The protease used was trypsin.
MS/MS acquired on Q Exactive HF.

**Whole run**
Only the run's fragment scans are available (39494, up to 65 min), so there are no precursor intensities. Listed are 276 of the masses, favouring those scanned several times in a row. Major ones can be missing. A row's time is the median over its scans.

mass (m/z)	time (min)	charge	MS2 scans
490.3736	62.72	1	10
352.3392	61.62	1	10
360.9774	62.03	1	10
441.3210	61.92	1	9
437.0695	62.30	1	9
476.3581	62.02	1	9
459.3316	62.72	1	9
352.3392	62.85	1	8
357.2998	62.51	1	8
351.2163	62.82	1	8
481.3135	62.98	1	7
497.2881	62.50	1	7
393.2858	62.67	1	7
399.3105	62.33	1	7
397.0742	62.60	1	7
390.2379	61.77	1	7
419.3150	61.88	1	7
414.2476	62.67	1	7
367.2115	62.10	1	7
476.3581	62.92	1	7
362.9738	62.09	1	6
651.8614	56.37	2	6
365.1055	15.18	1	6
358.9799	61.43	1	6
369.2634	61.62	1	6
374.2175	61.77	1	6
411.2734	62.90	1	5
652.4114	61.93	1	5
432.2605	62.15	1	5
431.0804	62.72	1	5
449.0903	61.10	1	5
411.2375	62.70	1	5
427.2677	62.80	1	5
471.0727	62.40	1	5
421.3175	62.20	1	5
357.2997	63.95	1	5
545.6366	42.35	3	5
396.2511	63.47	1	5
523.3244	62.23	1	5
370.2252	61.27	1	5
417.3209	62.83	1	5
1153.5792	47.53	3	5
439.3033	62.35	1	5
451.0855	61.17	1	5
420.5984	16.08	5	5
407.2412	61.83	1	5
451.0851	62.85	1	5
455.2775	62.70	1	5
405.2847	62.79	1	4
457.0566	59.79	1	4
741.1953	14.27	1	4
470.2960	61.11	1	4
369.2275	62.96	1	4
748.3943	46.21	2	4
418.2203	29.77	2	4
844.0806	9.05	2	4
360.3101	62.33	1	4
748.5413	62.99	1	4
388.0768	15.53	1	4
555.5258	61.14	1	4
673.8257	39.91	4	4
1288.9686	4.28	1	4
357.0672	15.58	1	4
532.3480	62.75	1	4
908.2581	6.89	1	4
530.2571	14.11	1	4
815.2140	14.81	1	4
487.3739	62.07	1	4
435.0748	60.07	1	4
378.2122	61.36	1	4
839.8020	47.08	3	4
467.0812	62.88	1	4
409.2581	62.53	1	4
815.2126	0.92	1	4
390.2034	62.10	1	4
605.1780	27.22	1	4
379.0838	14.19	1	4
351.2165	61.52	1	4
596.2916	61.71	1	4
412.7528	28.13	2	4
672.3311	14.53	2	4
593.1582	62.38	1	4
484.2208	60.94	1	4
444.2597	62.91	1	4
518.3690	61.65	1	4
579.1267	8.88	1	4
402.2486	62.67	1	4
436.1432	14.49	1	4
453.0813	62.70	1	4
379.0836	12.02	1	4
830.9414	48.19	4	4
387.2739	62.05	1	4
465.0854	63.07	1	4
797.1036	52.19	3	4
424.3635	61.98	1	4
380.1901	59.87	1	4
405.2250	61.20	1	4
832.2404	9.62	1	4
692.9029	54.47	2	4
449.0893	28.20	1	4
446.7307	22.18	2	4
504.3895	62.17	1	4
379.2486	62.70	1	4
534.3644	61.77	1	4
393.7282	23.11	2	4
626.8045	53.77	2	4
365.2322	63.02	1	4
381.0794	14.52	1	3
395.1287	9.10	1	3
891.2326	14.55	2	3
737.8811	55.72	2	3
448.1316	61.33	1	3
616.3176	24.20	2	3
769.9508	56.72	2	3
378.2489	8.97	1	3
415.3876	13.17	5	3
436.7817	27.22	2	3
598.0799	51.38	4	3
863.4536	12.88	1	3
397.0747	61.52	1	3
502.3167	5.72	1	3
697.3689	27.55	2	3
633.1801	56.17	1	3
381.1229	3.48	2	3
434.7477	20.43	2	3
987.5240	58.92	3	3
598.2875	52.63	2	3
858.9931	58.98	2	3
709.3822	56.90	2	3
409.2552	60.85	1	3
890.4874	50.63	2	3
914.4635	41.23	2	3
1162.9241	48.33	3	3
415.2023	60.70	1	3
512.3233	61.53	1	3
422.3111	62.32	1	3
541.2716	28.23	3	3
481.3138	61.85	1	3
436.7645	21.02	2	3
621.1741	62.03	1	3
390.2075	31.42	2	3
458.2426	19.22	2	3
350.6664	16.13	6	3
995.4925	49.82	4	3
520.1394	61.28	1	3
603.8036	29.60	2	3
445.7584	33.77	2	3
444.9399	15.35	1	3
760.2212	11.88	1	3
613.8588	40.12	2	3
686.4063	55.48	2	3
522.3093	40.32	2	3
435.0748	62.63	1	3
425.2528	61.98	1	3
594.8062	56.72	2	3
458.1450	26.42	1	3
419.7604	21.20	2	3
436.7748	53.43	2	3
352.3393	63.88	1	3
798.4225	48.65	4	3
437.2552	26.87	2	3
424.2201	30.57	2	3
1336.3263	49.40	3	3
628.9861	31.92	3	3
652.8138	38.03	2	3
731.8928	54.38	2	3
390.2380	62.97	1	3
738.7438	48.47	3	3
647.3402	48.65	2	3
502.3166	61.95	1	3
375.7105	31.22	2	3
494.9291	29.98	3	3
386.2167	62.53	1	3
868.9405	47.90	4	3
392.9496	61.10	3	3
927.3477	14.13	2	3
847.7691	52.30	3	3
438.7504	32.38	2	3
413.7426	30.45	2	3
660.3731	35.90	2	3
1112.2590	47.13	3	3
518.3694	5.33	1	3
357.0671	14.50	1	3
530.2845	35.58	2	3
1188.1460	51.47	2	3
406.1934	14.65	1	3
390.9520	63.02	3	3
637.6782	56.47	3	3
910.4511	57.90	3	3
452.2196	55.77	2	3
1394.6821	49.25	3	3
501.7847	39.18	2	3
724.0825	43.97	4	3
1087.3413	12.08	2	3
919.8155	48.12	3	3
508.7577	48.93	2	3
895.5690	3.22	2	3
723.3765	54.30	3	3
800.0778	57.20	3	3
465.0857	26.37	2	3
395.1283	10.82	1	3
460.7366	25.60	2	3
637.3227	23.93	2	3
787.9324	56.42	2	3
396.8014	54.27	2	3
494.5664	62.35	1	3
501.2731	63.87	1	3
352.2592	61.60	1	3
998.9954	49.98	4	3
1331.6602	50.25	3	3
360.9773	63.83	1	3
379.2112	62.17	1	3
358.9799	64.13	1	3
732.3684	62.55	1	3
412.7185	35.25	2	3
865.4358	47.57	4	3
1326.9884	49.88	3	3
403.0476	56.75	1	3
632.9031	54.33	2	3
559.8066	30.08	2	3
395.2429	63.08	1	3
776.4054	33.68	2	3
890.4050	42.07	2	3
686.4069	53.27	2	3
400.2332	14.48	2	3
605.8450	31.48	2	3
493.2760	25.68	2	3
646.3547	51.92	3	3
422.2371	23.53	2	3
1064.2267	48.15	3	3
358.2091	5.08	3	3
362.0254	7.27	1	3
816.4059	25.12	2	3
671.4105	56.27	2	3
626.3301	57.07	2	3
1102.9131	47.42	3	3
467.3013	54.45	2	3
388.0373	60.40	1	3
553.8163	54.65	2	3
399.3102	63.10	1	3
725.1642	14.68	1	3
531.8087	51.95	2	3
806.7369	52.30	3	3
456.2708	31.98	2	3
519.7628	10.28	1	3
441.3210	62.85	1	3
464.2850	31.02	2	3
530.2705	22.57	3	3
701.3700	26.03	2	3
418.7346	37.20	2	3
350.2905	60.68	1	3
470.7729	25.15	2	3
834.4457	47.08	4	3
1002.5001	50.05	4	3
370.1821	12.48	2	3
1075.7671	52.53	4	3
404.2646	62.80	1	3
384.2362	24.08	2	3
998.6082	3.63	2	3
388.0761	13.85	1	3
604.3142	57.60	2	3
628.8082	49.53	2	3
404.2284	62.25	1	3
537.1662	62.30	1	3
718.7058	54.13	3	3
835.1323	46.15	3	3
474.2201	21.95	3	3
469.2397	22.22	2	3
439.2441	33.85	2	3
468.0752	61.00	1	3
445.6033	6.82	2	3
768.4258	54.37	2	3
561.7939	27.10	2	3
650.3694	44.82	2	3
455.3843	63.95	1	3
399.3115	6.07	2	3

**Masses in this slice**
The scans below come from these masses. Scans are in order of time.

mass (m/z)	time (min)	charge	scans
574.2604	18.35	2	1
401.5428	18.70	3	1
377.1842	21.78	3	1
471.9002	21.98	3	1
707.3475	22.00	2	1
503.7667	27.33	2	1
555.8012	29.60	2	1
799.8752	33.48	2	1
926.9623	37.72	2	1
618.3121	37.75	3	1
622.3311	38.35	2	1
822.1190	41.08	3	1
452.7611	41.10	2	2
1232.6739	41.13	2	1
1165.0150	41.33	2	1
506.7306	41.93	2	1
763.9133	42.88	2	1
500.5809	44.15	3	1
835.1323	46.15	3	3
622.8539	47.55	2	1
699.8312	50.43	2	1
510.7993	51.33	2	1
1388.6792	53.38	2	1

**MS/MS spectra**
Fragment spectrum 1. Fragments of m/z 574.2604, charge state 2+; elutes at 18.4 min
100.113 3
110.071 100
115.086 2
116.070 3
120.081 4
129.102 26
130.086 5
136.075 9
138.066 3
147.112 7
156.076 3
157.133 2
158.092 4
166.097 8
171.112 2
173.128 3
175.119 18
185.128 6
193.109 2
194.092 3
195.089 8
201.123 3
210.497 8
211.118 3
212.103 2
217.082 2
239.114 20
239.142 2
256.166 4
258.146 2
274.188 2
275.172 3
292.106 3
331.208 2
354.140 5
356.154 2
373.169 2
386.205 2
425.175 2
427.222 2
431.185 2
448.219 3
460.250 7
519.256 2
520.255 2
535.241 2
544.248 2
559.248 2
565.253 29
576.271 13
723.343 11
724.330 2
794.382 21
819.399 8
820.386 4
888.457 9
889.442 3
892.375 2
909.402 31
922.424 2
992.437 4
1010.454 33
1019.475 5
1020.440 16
Top hit: HTDAFGAGSER
Estimated confidence: confident, 99%
Runners-up: -
Fragment assignments: 110.071 (imm(H)) | 120.081 (imm(F)) | 158.092 (y1-NH3) | 175.119 (y1) | 211.118 (a2) | 217.082 (internal TD) | 239.114 (b2) | 354.140 (b3) | 425.175 (b4) | 431.185 (y4-NH3) | 448.219 (y4) | 519.256 (y5) | 559.248 (y6-NH3) | 565.253 (parent-H2O^2) | 576.271 (y6) | 723.343 (y7) | 794.382 (y8) | 892.375 (y9-NH3) | 909.402 (y9) | 992.437 (y10-H2O) | 1010.454 (y10)

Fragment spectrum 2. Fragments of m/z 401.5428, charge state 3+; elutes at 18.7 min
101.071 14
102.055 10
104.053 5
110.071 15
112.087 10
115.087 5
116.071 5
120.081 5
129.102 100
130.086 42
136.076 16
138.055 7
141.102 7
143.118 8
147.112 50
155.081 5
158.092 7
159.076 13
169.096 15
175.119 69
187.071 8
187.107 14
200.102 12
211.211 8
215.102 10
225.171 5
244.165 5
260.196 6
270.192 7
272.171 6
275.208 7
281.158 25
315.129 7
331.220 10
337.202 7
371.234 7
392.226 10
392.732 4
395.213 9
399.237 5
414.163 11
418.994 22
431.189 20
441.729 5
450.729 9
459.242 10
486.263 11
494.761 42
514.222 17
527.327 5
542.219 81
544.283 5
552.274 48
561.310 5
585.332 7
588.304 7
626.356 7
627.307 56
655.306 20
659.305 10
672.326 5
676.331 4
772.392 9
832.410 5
Top hit: VDAQIDTERR
Estimated confidence: confident, 99%
Runners-up: -
Fragment assignments: 101.071 (imm(Q)) | 102.055 (imm(E)) | 112.087 (imm(R-NH3)) | 158.092 (y1-NH3) | 175.119 (y1) | 187.107 (a2) | 215.102 (b2) | 281.158 (y4^2) | 315.129 (internal DAQ) | 331.220 (y2) | 395.213 (y6^2) | 450.729 (y7-NH3^2) | 459.242 (y7^2) | 494.761 (y8^2) | 544.283 (y4-NH3) | 552.274 (y9^2) | 561.310 (y4) | 659.305 (y5-NH3) | 676.331 (y5) | 772.392 (y6-NH3)

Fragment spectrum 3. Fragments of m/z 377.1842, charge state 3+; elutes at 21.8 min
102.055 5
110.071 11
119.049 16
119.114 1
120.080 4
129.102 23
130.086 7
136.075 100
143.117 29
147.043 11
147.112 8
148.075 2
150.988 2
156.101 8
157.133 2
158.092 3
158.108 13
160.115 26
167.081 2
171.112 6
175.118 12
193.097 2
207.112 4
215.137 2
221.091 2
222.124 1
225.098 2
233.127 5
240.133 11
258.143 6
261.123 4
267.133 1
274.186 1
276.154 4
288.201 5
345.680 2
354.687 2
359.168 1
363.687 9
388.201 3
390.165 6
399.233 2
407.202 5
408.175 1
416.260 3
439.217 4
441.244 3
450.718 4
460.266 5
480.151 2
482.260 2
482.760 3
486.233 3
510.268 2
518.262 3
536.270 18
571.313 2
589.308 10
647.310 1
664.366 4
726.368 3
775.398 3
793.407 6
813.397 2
Top hit: NFHDAEQLR
Estimated confidence: fairly confident, 90%
Runners-up: -
Fragment assignments: 102.055 (imm(E)) | 110.071 (imm(H)) | 120.080 (imm(F)) | 158.092 (y1-NH3) | 175.118 (y1) | 288.201 (y2) | 399.233 (y3-NH3) | 416.260 (y3)
Probable second peptide in the scan: YGIEKPYEK (3+), giving 147.112 (y1) | 221.091 (b2) | 276.154 (y2) | 439.217 (y3) | 536.270 (y4) | 664.366 (y5) | 793.407 (y6)

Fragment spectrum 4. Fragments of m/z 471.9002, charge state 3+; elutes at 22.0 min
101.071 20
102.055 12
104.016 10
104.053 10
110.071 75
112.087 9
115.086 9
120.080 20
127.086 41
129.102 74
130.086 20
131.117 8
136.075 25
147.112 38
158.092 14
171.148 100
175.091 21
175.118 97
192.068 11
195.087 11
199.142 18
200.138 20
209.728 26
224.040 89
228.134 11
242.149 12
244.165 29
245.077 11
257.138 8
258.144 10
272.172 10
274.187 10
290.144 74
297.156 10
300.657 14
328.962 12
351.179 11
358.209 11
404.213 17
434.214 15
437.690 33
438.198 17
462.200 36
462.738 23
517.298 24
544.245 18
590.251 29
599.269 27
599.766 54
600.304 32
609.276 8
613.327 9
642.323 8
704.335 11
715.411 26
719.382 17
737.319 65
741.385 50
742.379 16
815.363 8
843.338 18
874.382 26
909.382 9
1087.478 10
Top hit: VVQGGVHFQGDDR
Estimated confidence: confident, 99%
Runners-up: -
Fragment assignments: 101.071 (imm(Q)) | 110.071 (imm(H)) | 112.087 (imm(R-NH3)) | 120.080 (imm(F)) | 158.092 (y1-NH3) | 171.148 (a2) | 175.118 (y1) | 199.142 (b2) | 200.138 (internal VQ-CO) | 228.134 (internal VQ) | 290.144 (y2) | 351.179 (internal GGVH) | 404.213 (b8-NH3^2) | 437.690 (y7^2) | 462.200 (y4) | 544.245 (y10^2) | 590.251 (y5) | 599.269 (y11-H2O^2) | 599.766 (y11-NH3^2) | 737.319 (y6) | 874.382 (y7) | 1087.478 (y10)

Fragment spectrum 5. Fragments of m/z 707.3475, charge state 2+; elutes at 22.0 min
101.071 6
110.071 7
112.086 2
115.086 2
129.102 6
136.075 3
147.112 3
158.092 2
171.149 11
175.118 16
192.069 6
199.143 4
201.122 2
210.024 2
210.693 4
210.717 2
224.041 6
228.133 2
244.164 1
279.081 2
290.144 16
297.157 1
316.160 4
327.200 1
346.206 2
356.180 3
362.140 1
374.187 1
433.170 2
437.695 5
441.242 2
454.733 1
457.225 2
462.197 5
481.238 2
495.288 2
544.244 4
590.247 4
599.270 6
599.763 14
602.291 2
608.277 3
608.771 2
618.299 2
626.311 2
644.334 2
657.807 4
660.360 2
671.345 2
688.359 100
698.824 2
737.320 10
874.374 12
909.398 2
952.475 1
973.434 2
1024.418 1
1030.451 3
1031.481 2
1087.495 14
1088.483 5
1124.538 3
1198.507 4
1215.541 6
The same neutral mass as scan 4, at another charge and at about the same time. Recurring here: that scan's y2, y4, y5, y6, y7, y7^2, y10 and y10^2.
Top hit: VVQGGVHFQGDDR
Estimated confidence: confident, 99%
Runners-up: -
Fragment assignments: 101.071 (imm(Q)) | 110.071 (imm(H)) | 112.086 (imm(R-NH3)) | 158.092 (y1-NH3) | 171.149 (a2) | 175.118 (y1) | 199.143 (b2) | 228.133 (internal VQ) | 290.144 (y2) | 327.200 (b3) | 437.695 (y7^2) | 441.242 (b5) | 462.197 (y4) | 544.244 (y10^2) | 590.247 (y5) | 599.270 (y11-H2O^2) | 599.763 (y11-NH3^2) | 608.277 (y11^2) | 657.807 (y12^2) | 698.824 (parent-NH3^2) | 737.320 (y6) | 874.374 (y7) | 973.434 (y8) | 1030.451 (y9) | 1087.495 (y10) | 1124.538 (b11) | 1198.507 (y11-NH3) | 1215.541 (y11)

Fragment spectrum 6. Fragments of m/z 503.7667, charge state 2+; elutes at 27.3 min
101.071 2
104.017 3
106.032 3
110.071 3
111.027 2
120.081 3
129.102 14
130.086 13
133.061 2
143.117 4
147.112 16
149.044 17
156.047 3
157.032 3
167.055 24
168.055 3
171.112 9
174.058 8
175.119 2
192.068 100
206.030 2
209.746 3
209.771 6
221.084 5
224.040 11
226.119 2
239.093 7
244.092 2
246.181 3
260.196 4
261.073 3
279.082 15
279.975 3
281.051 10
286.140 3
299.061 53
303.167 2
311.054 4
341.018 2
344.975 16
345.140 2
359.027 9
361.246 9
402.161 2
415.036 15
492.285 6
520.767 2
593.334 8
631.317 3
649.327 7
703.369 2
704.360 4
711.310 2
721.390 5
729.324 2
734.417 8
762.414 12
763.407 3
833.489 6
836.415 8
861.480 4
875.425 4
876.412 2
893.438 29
Top hit: LGDQTMTLK
Estimated confidence: confident, 99%
Runners-up: -
Fragment assignments: 101.071 (imm(Q)) | 129.102 (y1-H2O) | 130.086 (y1-NH3) | 143.117 (a2) | 147.112 (y1) | 171.112 (b2) | 260.196 (y2) | 286.140 (b3) | 345.140 (internal DQT) | 361.246 (y3) | 402.161 (internal GDQT) | 492.285 (y4) | 593.334 (y5) | 703.369 (y6-H2O) | 704.360 (y6-NH3) | 721.390 (y6) | 729.324 (b7-H2O) | 836.415 (y7) | 875.425 (y8-H2O) | 876.412 (y8-NH3) | 893.438 (y8)

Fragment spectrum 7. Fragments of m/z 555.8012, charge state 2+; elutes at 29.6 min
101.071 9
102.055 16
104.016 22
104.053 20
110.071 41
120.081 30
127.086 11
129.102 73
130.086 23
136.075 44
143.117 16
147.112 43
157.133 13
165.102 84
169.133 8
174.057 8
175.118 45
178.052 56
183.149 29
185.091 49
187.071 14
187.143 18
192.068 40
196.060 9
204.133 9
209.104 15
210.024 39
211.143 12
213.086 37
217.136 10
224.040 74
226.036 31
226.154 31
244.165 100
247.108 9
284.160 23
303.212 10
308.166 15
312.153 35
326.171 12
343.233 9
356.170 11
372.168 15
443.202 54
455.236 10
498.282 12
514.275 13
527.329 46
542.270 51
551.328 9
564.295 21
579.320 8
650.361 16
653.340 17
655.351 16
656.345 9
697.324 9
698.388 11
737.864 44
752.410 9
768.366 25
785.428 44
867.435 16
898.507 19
Top hit: DPISFHAVPK
Estimated confidence: confident, 99%
Runners-up: -
Fragment assignments: 110.071 (imm(H)) | 120.081 (imm(F)) | 129.102 (y1-H2O) | 130.086 (y1-NH3) | 147.112 (y1) | 185.091 (a2) | 213.086 (b2) | 226.154 (y2-H2O) | 244.165 (y2) | 326.171 (b3) | 343.233 (y3) | 356.170 (internal FHA) | 372.168 (internal SFH) | 443.202 (internal SFHA) | 455.236 (internal FHAV) | 498.282 (y9^2) | 551.328 (y5) | 653.340 (internal PISFHA) | 697.324 (b6) | 698.388 (y6) | 768.366 (b7) | 785.428 (y7) | 867.435 (b8) | 898.507 (y8)

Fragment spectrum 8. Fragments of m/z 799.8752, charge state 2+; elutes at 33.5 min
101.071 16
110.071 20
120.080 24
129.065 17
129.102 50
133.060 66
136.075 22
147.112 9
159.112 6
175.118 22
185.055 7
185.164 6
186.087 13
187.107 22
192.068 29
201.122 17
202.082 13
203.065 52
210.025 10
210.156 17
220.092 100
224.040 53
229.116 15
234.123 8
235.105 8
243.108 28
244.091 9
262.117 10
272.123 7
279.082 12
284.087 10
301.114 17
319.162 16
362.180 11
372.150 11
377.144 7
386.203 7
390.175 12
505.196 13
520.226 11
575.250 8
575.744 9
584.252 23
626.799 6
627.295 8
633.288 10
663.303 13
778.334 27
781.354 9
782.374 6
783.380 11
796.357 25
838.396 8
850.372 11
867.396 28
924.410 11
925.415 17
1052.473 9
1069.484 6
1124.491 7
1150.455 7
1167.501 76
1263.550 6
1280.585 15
Top hit: GANFDKYAGQDIVSN
Estimated confidence: confident, 99%
Runners-up: -
Fragment assignments: 101.071 (a2) | 120.080 (imm(F)) | 129.065 (b2) | 133.060 (y1) | 136.075 (imm(Y)) | 159.112 (internal VS-CO) | 186.087 (internal AN) | 187.107 (internal VS) | 201.122 (internal DI-CO) | 202.082 (y2-H2O) | 203.065 (y2-NH3) | 220.092 (y2) | 229.116 (internal DI) | 234.123 (internal NF-CO) | 235.105 (internal YA) | 243.108 (b3) | 244.091 (internal QD) | 262.117 (internal NF) | 301.114 (internal GQD) | 319.162 (y3) | 362.180 (a4) | 372.150 (internal AGQD) | 377.144 (internal NFD) | 390.175 (b4) | 575.250 (b11-H2O^2) | 575.744 (b11-NH3^2) | 584.252 (b11^2) | 796.357 (b7) | 850.372 (b8-NH3) | 867.396 (b8) | 924.410 (b9) | 1052.473 (b10) | 1167.501 (b11) | 1263.550 (b12-NH3) | 1280.585 (b12)

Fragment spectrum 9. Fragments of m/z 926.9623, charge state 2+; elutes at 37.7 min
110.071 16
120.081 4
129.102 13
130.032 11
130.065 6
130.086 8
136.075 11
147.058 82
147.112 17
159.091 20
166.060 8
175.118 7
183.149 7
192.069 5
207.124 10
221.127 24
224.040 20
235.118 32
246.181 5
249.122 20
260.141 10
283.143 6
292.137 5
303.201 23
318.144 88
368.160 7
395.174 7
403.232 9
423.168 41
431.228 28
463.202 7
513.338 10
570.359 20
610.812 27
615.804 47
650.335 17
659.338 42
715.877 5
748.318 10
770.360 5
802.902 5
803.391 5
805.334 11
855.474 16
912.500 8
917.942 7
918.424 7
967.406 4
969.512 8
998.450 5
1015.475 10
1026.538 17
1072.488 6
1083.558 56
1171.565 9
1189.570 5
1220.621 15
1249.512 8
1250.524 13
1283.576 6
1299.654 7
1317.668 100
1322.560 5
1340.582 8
Top hit: TFC[+71.0371]IPHGGGGPGMGPIGVK
Estimated confidence: fairly confident, 90%
Runners-up: -
Fragment assignments: 110.071 (imm(H)) | 120.081 (imm(F)) | 129.102 (y1-H2O) | 130.086 (y1-NH3) | 147.112 (y1) | 207.124 (internal PH-CO) | 221.127 (a2) | 235.118 (internal PH) | 246.181 (y2) | 249.122 (b2) | 292.137 (internal PHG) | 303.201 (y3) | 395.174 (a3) | 423.168 (b3) | 463.202 (internal PHGGGG) | 513.338 (y5) | 570.359 (y6) | 610.812 (y14^2) | 659.338 (y15^2) | 715.877 (y16^2) | 770.360 (b6) | 802.902 (y17^2) | 855.474 (y9) | 912.500 (y10) | 969.512 (y11) | 998.450 (b10) | 1026.538 (y12) | 1083.558 (y13) | 1220.621 (y14) | 1317.668 (y15) | 1322.560 (b14-H2O) | 1340.582 (b14)

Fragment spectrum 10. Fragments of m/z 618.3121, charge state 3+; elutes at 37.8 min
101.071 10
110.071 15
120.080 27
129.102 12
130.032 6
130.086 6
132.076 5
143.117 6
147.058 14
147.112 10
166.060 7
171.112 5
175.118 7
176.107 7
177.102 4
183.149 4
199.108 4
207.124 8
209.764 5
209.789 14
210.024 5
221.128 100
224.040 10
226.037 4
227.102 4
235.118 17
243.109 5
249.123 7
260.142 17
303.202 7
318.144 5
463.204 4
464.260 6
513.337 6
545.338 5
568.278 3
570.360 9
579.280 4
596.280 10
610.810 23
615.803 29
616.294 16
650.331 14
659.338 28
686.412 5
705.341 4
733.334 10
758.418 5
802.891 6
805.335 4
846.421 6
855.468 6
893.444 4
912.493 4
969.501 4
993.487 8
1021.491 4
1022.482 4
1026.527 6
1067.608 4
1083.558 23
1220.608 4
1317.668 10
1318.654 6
Same neutral mass as scan 9, at another charge and at about the same time. Shared peaks include scan 9's y11, y12, y13, y14, y14^2, y15, y15^2 and y17^2.
Top hit: TFC[+71.0371]IPHGGGGPGMGPIGVK
Estimated confidence: fairly confident, 90%
Runners-up: -
Fragment assignments: 110.071 (imm(H)) | 120.080 (imm(F)) | 129.102 (y1-H2O) | 130.086 (y1-NH3) | 143.117 (internal IG-CO) | 147.112 (y1) | 171.112 (internal IG) | 207.124 (internal PH-CO) | 221.128 (a2) | 235.118 (internal PH) | 249.123 (b2) | 303.202 (y3) | 463.204 (internal PHGGGG) | 513.337 (y5) | 570.360 (y6) | 610.810 (y14^2) | 659.338 (y15^2) | 758.418 (y8) | 802.891 (y17^2) | 855.468 (y9) | 912.493 (y10) | 969.501 (y11) | 1026.527 (y12) | 1083.558 (y13) | 1220.608 (y14) | 1317.668 (y15)

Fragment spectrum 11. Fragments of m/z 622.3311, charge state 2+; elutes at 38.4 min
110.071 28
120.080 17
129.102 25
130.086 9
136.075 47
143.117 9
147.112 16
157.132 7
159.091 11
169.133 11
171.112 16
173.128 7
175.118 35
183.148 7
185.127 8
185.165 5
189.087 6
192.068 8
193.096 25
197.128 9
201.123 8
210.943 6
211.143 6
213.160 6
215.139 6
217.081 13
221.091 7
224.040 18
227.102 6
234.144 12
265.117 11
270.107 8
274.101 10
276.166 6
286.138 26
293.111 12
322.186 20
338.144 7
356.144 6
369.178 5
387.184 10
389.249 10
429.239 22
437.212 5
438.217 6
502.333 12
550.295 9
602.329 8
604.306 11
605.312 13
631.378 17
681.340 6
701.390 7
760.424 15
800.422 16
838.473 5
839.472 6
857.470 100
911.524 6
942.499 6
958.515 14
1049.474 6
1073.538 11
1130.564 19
Top hit: LGDTPEEILTR
Estimated confidence: tentative, 50%
Runners-up: LGDTPEEIITR (tentative, 50%)
Fragment assignments (top candidate): 143.117 (a2) | 171.112 (b2) | 175.118 (y1) | 274.101 (internal GDT) | 276.166 (y2) | 286.138 (b3) | 356.144 (internal PEE) | 369.178 (b4-H2O) | 387.184 (b4) | 389.249 (y3) | 429.239 (y7^2) | 502.333 (y4) | 631.378 (y5) | 760.424 (y6) | 857.470 (y7) | 958.515 (y8) | 1073.538 (y9) | 1130.564 (y10)

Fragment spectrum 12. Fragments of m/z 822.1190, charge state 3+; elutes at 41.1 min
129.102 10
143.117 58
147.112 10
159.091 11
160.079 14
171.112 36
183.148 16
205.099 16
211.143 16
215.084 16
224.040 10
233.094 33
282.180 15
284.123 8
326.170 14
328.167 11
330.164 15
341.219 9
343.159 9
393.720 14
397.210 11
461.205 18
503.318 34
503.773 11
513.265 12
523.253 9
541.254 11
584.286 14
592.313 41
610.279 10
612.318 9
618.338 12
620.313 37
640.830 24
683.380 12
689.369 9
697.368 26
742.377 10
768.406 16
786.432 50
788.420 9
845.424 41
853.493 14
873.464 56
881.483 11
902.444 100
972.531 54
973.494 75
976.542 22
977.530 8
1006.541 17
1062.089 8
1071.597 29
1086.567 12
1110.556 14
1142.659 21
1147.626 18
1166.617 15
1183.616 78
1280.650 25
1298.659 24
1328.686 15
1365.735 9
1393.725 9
Top hit: AVGDGLAIRPTDNIVVSPADGTVVK
Estimated confidence: confident, 99%
Runners-up: -
Fragment assignments: 129.102 (y1-H2O) | 143.117 (a2) | 147.112 (y1) | 171.112 (b2) | 284.123 (internal PAD) | 343.159 (b4) | 393.720 (y8^2) | 503.318 (y5) | 513.265 (b6) | 618.338 (y6) | 640.830 (b13^2) | 697.368 (b14^2) | 786.432 (y8) | 853.493 (b9) | 873.464 (y9) | 972.531 (y10) | 976.542 (y19^2) | 1071.597 (y11) | 1147.626 (y23^2) | 1166.617 (b12) | 1280.650 (b13) | 1365.735 (a14) | 1393.725 (b14)
Probable second peptide in the scan: MTIDPLAGPQPYQGR (2+), giving 233.094 (b2) | 461.205 (b4) | 620.313 (y5) | 742.377 (b7) | 845.424 (y7) | 902.444 (y8) | 1086.567 (y10) | 1183.616 (y11)

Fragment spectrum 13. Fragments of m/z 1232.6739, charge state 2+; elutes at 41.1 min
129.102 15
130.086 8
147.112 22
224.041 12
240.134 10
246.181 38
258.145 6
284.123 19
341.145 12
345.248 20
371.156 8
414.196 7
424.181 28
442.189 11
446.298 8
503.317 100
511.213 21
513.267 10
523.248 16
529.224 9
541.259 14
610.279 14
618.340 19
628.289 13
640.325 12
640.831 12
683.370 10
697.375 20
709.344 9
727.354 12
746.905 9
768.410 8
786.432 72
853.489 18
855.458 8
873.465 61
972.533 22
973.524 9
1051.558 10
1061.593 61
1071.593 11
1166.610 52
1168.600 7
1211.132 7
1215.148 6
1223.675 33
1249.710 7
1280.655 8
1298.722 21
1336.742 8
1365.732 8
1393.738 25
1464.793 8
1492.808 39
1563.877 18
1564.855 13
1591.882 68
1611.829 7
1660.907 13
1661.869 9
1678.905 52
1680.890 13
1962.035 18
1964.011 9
Same neutral mass as scan 12, at another charge and at about the same time. The peaks in common include scan 12's b14, y1, y5, y6, y8, y9, y10 and y11.
Top hit: AVGDGLAIRPTDNIVVSPADGTVVK
Estimated confidence: confident, 99%
Runners-up: -
Fragment assignments: 129.102 (y1-H2O) | 130.086 (y1-NH3) | 147.112 (y1) | 240.134 (internal GTV-H2O) | 246.181 (y2) | 258.145 (internal GTV) | 284.123 (internal PAD) | 341.145 (internal PADG) | 345.248 (y3) | 371.156 (internal SPAD) | 442.189 (internal PADGT) | 446.298 (y4) | 503.317 (y5) | 513.267 (b6) | 541.259 (internal PTDNI) | 618.340 (y6) | 640.325 (internal PTDNIV) | 640.831 (b13^2) | 746.905 (b15^2) | 786.432 (y8) | 853.489 (b9) | 855.458 (y9-H2O) | 873.465 (y9) | 972.533 (y10) | 1061.593 (y21^2) | 1071.593 (y11) | 1166.610 (b12) | 1223.675 (parent-H2O^2) | 1280.655 (b13) | 1298.722 (y13) | 1393.738 (b14) | 1492.808 (b15) | 1563.877 (a16) | 1591.882 (b16) | 1660.907 (b17-H2O) | 1661.869 (b17-NH3) | 1678.905 (b17) | 1962.035 (b20)

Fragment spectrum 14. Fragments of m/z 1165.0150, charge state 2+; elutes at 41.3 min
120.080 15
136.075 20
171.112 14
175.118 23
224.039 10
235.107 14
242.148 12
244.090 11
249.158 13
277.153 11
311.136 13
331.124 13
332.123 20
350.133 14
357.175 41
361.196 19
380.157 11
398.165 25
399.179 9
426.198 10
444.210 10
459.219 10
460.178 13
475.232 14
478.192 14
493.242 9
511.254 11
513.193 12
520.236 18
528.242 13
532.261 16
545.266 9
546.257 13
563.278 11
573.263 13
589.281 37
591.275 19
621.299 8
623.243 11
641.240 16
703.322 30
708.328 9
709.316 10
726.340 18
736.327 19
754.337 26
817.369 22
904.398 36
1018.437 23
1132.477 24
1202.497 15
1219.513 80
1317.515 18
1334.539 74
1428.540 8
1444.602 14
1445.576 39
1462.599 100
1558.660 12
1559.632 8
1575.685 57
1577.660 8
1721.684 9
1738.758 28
Top hit: LGADSFYIQDSNNSNNGGNWR
Estimated confidence: confident, 99%
Runners-up: -
Fragment assignments: 120.080 (imm(F)) | 136.075 (imm(Y)) | 171.112 (b2) | 175.118 (y1) | 235.107 (internal SF) | 242.148 (b3) | 244.090 (internal QD) | 249.158 (internal YI-CO) | 277.153 (internal YI) | 311.136 (internal FY) | 331.124 (internal QDS) | 332.123 (internal DSF-H2O) | 350.133 (internal DSF) | 357.175 (b4) | 361.196 (y2) | 426.198 (b5-H2O) | 444.210 (b5) | 511.254 (internal SFYI) | 513.193 (internal DSFY) | 520.236 (internal YIQD) | 532.261 (y4) | 563.278 (a6) | 573.263 (b6-H2O) | 589.281 (y5) | 591.275 (b6) | 703.322 (y6) | 726.340 (a7) | 736.327 (b7-H2O) | 754.337 (b7) | 817.369 (y7) | 904.398 (y8) | 1018.437 (y9) | 1132.477 (y10) | 1202.497 (y11-NH3) | 1219.513 (y11) | 1317.515 (y12-NH3) | 1334.539 (y12) | 1445.576 (y13-NH3) | 1462.599 (y13) | 1558.660 (y14-NH3) | 1575.685 (y14) | 1738.758 (y15)

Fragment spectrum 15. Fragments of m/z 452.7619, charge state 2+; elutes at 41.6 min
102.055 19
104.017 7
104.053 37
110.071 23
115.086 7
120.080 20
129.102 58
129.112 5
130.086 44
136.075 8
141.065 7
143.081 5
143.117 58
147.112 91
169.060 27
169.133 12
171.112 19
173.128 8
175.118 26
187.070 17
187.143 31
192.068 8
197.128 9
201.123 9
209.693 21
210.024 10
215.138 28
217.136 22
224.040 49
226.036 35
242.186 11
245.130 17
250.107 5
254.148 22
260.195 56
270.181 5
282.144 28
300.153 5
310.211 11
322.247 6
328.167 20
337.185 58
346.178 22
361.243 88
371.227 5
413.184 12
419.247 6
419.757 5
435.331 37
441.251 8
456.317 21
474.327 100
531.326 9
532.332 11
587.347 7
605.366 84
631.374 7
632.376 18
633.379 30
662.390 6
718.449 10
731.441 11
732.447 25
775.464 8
Top hit: EGLMLTLK
Estimated confidence: confident, 99%
Runners-up: -
Fragment assignments: 102.055 (a1) | 104.053 (imm(M)) | 129.102 (y1-H2O) | 130.086 (y1-NH3) | 143.117 (internal GL-CO) | 147.112 (y1) | 169.060 (b2-H2O) | 171.112 (internal GL) | 187.070 (b2) | 187.143 (internal LT-CO) | 197.128 (internal LT-H2O) | 215.138 (internal LT) | 217.136 (internal LM-CO) | 242.186 (y2-H2O) | 245.130 (internal LM) | 260.195 (y2) | 282.144 (b3-H2O) | 300.153 (b3) | 328.167 (internal MLT-H2O) | 346.178 (internal MLT) | 361.243 (y3) | 413.184 (b4-H2O) | 456.317 (y4-H2O) | 474.327 (y4) | 605.366 (y5) | 718.449 (y6) | 775.464 (y7)

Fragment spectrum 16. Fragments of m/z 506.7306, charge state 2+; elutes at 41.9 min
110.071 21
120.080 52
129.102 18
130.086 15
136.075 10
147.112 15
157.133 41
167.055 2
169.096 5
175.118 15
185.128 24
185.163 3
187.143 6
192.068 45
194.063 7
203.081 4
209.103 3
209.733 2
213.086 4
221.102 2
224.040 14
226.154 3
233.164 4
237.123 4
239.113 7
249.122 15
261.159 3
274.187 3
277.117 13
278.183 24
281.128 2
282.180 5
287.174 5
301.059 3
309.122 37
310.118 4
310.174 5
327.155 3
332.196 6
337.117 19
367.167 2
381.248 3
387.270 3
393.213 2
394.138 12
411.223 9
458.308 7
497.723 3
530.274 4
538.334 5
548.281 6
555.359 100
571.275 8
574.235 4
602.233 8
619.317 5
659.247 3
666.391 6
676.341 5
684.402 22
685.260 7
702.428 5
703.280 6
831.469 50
Top hit: unassigned

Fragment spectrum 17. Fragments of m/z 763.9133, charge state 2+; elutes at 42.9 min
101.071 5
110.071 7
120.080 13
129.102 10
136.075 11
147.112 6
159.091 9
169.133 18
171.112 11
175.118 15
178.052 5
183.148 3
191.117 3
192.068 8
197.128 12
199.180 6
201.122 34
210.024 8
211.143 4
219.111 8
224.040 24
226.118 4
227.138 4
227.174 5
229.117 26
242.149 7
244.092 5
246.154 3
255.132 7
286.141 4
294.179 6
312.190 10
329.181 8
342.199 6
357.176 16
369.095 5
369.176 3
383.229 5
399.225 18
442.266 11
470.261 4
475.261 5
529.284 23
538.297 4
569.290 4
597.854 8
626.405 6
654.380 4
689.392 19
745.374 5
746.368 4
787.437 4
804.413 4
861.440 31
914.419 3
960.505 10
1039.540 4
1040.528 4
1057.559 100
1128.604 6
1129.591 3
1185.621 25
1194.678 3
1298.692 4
Top hit: DILGAPVGDTLTQAR
Estimated confidence: confident, 99%
Runners-up: -
Fragment assignments: 101.071 (imm(Q)) | 169.133 (internal PV-CO) | 171.112 (internal LG) | 175.118 (y1) | 197.128 (internal PV) | 199.180 (internal IL-CO) | 201.122 (a2) | 226.118 (internal GAP) | 227.174 (internal IL) | 229.117 (b2) | 242.149 (internal LGA) | 246.154 (y2) | 342.199 (b3) | 369.176 (internal PVGD) | 399.225 (b4) | 442.266 (a5) | 470.261 (b5) | 475.261 (y4) | 529.284 (y10^2) | 689.392 (y6) | 804.413 (y7) | 861.440 (y8) | 960.505 (y9) | 1039.540 (y10-H2O) | 1040.528 (y10-NH3) | 1057.559 (y10) | 1128.604 (y11) | 1185.621 (y12) | 1298.692 (y13)

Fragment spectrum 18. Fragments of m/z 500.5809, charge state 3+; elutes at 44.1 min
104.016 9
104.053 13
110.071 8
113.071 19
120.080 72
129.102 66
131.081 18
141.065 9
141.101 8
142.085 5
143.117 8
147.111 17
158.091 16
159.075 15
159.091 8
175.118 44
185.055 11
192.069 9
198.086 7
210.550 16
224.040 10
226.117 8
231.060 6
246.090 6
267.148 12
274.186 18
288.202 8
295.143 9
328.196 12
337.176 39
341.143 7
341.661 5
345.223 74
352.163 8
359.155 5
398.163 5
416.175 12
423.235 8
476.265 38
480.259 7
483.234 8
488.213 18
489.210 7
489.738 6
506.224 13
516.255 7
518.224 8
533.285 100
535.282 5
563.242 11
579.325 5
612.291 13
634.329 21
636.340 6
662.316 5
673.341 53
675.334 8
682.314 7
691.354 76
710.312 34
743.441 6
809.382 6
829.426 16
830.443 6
Top hit: DDKFFGVGTGMGLR
Estimated confidence: confident, 99%
Runners-up: -
Fragment assignments: 104.053 (imm(M)) | 120.080 (imm(F)) | 131.081 (internal GT-CO) | 141.065 (internal GT-H2O) | 158.091 (y1-NH3) | 159.075 (internal GT) | 175.118 (y1) | 231.060 (b2) | 246.090 (internal GMG) | 267.148 (y5^2) | 288.202 (y2) | 295.143 (internal FF) | 328.196 (y3-NH3) | 337.176 (y7-H2O^2) | 341.143 (b3-H2O) | 345.223 (y3) | 352.163 (internal FFG) | 359.155 (b3) | 423.235 (internal KFF) | 476.265 (y4) | 480.259 (internal KFFG) | 488.213 (b4-H2O) | 506.224 (b4) | 516.255 (y5-NH3) | 533.285 (y5) | 634.329 (y6) | 673.341 (y7-H2O) | 682.314 (a6) | 691.354 (y7) | 710.312 (b6) | 809.382 (b7) | 829.426 (y9-H2O)

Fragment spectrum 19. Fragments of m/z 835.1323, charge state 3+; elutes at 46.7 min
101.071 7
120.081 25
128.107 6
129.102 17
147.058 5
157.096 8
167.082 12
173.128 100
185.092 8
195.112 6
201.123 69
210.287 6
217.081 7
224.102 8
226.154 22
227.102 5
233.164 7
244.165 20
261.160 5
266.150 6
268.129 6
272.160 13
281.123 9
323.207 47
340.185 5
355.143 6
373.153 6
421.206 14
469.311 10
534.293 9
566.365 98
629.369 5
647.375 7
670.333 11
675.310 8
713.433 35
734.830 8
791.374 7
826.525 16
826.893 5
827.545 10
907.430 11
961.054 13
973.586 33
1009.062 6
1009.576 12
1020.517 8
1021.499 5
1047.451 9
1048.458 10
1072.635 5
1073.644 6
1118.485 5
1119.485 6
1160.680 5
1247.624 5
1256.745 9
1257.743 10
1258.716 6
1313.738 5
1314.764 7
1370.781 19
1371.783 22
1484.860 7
Top hit: RASFIM(ox)PSIIDRSPIVVAVSSGGK
Estimated confidence: tentative, 45%
Runners-up: -
Fragment assignments: 120.081 (imm(F)) | 129.102 (y1-H2O) | 261.160 (y3) | 534.293 (y6) | 1256.745 (y13) | 1257.743 (y13 isotope) | 1371.783 (y14) | 1484.860 (y15)

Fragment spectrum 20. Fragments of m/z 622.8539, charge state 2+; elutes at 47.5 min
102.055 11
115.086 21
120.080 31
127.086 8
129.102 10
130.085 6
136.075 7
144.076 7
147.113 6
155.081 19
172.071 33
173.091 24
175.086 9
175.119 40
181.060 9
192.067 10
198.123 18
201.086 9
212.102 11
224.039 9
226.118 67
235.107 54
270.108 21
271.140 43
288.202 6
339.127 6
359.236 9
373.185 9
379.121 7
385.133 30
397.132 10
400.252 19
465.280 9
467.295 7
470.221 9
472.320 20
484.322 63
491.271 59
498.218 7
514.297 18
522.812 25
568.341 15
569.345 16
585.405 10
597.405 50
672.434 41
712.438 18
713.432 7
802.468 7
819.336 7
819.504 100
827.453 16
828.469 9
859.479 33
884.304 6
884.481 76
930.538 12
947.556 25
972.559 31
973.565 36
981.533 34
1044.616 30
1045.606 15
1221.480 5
Top hit: AEPQFSIIALR
Estimated confidence: confident, 99%
Runners-up: -
Fragment assignments: 102.055 (imm(E)) | 120.080 (imm(F)) | 173.091 (a2) | 175.119 (y1) | 201.086 (b2) | 288.202 (y2) | 359.236 (y3) | 373.185 (internal PQF) | 465.280 (y8-H2O^2) | 472.320 (y4) | 514.297 (y9-NH3^2) | 522.812 (y9^2) | 585.405 (y5) | 672.434 (y6) | 802.468 (y7-NH3) | 819.504 (y7) | 930.538 (y8-NH3) | 947.556 (y8) | 1044.616 (y9)

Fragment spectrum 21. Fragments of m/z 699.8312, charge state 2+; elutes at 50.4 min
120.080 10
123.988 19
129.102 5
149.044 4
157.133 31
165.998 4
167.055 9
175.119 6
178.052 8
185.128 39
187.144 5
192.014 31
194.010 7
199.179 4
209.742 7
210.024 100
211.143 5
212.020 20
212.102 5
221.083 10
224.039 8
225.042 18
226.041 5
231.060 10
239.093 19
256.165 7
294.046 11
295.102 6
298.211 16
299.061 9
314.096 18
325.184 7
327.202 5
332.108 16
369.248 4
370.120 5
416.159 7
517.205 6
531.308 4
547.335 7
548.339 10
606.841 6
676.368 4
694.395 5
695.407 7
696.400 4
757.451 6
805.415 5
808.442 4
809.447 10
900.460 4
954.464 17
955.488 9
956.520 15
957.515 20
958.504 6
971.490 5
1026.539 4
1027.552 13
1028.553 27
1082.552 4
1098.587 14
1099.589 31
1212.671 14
Top hit: DDTIPNIITHEM
Estimated confidence: leaning, 80%
Runners-up: -
Fragment assignments: 231.060 (b2) | 314.096 (b3-H2O) | 332.108 (b3) | 416.159 (y3) | 517.205 (y4) | 954.464 (y8)

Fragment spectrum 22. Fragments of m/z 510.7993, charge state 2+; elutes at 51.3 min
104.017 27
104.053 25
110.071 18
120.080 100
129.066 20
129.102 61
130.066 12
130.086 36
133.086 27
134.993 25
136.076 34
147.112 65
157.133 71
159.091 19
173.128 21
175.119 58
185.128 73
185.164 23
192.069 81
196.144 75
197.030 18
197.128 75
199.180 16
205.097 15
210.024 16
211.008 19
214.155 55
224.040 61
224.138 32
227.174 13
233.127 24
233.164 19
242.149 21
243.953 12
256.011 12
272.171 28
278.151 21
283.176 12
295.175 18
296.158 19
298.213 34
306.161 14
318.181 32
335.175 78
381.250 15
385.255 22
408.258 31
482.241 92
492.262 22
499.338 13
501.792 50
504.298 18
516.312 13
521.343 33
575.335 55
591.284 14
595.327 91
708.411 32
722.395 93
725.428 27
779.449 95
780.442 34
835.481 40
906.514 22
Top hit: QLALLFGMK
Estimated confidence: confident, 99%
Runners-up: -
Fragment assignments: 104.053 (imm(M)) | 120.080 (imm(F)) | 129.102 (y1-H2O) | 130.086 (y1-NH3) | 147.112 (y1) | 214.155 (a2) | 224.138 (b2-H2O) | 242.149 (b2) | 278.151 (y2) | 295.175 (b3-H2O) | 296.158 (b3-NH3) | 298.213 (internal LAL) | 318.181 (internal LFG) | 335.175 (y3) | 408.258 (b4-H2O) | 482.241 (y4) | 501.792 (parent-H2O^2) | 521.343 (b5-H2O) | 595.327 (y5) | 708.411 (y6) | 725.428 (b7-H2O) | 779.449 (y7)

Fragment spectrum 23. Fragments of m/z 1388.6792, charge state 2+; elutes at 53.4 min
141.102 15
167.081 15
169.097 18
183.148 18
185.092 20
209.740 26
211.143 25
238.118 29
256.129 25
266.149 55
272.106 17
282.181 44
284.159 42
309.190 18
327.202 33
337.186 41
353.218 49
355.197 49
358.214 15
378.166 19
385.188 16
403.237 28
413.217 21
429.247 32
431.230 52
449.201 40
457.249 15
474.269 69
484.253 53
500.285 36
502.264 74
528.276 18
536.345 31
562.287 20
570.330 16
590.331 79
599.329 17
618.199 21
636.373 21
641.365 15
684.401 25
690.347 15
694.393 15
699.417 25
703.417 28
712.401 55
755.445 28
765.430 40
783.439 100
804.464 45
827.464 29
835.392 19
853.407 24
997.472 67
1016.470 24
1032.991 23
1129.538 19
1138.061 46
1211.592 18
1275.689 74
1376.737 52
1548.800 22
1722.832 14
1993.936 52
Top hit: APSVFPLAPC[+71.0371]C[+71.0371]GDTPSSTVTLGC[+71.0371]LVK
Estimated confidence: fairly confident, 90%
Runners-up: -
Fragment assignments: 141.102 (a2) | 167.081 (internal PS-H2O) | 169.097 (b2) | 183.148 (internal PL-CO) | 185.092 (internal PS) | 211.143 (internal PL) | 238.118 (b3-H2O) | 256.129 (b3) | 266.149 (internal PSV-H2O) | 272.106 (internal PC[+71.0371]) | 282.181 (internal PLA) | 284.159 (internal PSV) | 327.202 (a4) | 337.186 (b4-H2O) | 355.197 (b4) | 358.214 (internal FPL) | 429.247 (internal FPLA) | 431.230 (internal PSVF) | 474.269 (a5) | 484.253 (b5-H2O) | 502.264 (b5) | 590.331 (y5) | 618.199 (internal PC[+71.0371]C[+71.0371]GD) | 641.365 (internal PSVFPL) | 694.393 (b7-H2O) | 703.417 (y6) | 712.401 (b7) | 755.445 (a8) | 765.430 (b8-H2O) | 783.439 (b8) | 804.464 (y7) | 853.407 (y16-NH3^2) | 997.472 (y18^2) | 1032.991 (y19^2) | 1129.538 (y21-NH3^2) | 1138.061 (y21^2) | 1211.592 (y22^2) | 1275.689 (y12) | 1376.737 (y13) | 1548.800 (y15) | 1722.832 (y16) | 1993.936 (y18)

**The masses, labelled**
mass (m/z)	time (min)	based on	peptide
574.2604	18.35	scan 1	HTDAFGAGSER
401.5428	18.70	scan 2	VDAQIDTERR
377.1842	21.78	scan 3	NFHDAEQLR
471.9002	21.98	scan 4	VVQGGVHFQGDDR
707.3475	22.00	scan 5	VVQGGVHFQGDDR
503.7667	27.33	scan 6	LGDQTMTLK
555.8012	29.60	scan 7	DPISFHAVPK
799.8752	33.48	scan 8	GANFDKYAGQDIVSN
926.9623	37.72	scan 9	TFC[+71.0371]IPHGGGGPGMGPIGVK
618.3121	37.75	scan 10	TFC[+71.0371]IPHGGGGPGMGPIGVK
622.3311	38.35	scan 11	LGDTPEEILTR (I or L uncertain)
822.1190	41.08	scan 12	AVGDGLAIRPTDNIVVSPADGTVVK
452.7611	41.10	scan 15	EGLMLTLK
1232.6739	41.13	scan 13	AVGDGLAIRPTDNIVVSPADGTVVK
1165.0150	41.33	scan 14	LGADSFYIQDSNNSNNGGNWR
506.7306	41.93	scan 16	not assigned
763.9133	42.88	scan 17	DILGAPVGDTLTQAR
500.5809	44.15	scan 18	DDKFFGVGTGMGLR
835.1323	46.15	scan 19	RASFIM(ox)PSIIDRSPIVVAVSSGGK (only a guess)
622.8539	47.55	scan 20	AEPQFSIIALR
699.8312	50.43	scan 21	DDTIPNIITHEM (uncertain)
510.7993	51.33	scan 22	QLALLFGMK
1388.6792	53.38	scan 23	APSVFPLAPC[+71.0371]C[+71.0371]GDTPSSTVTLGC[+71.0371]LVK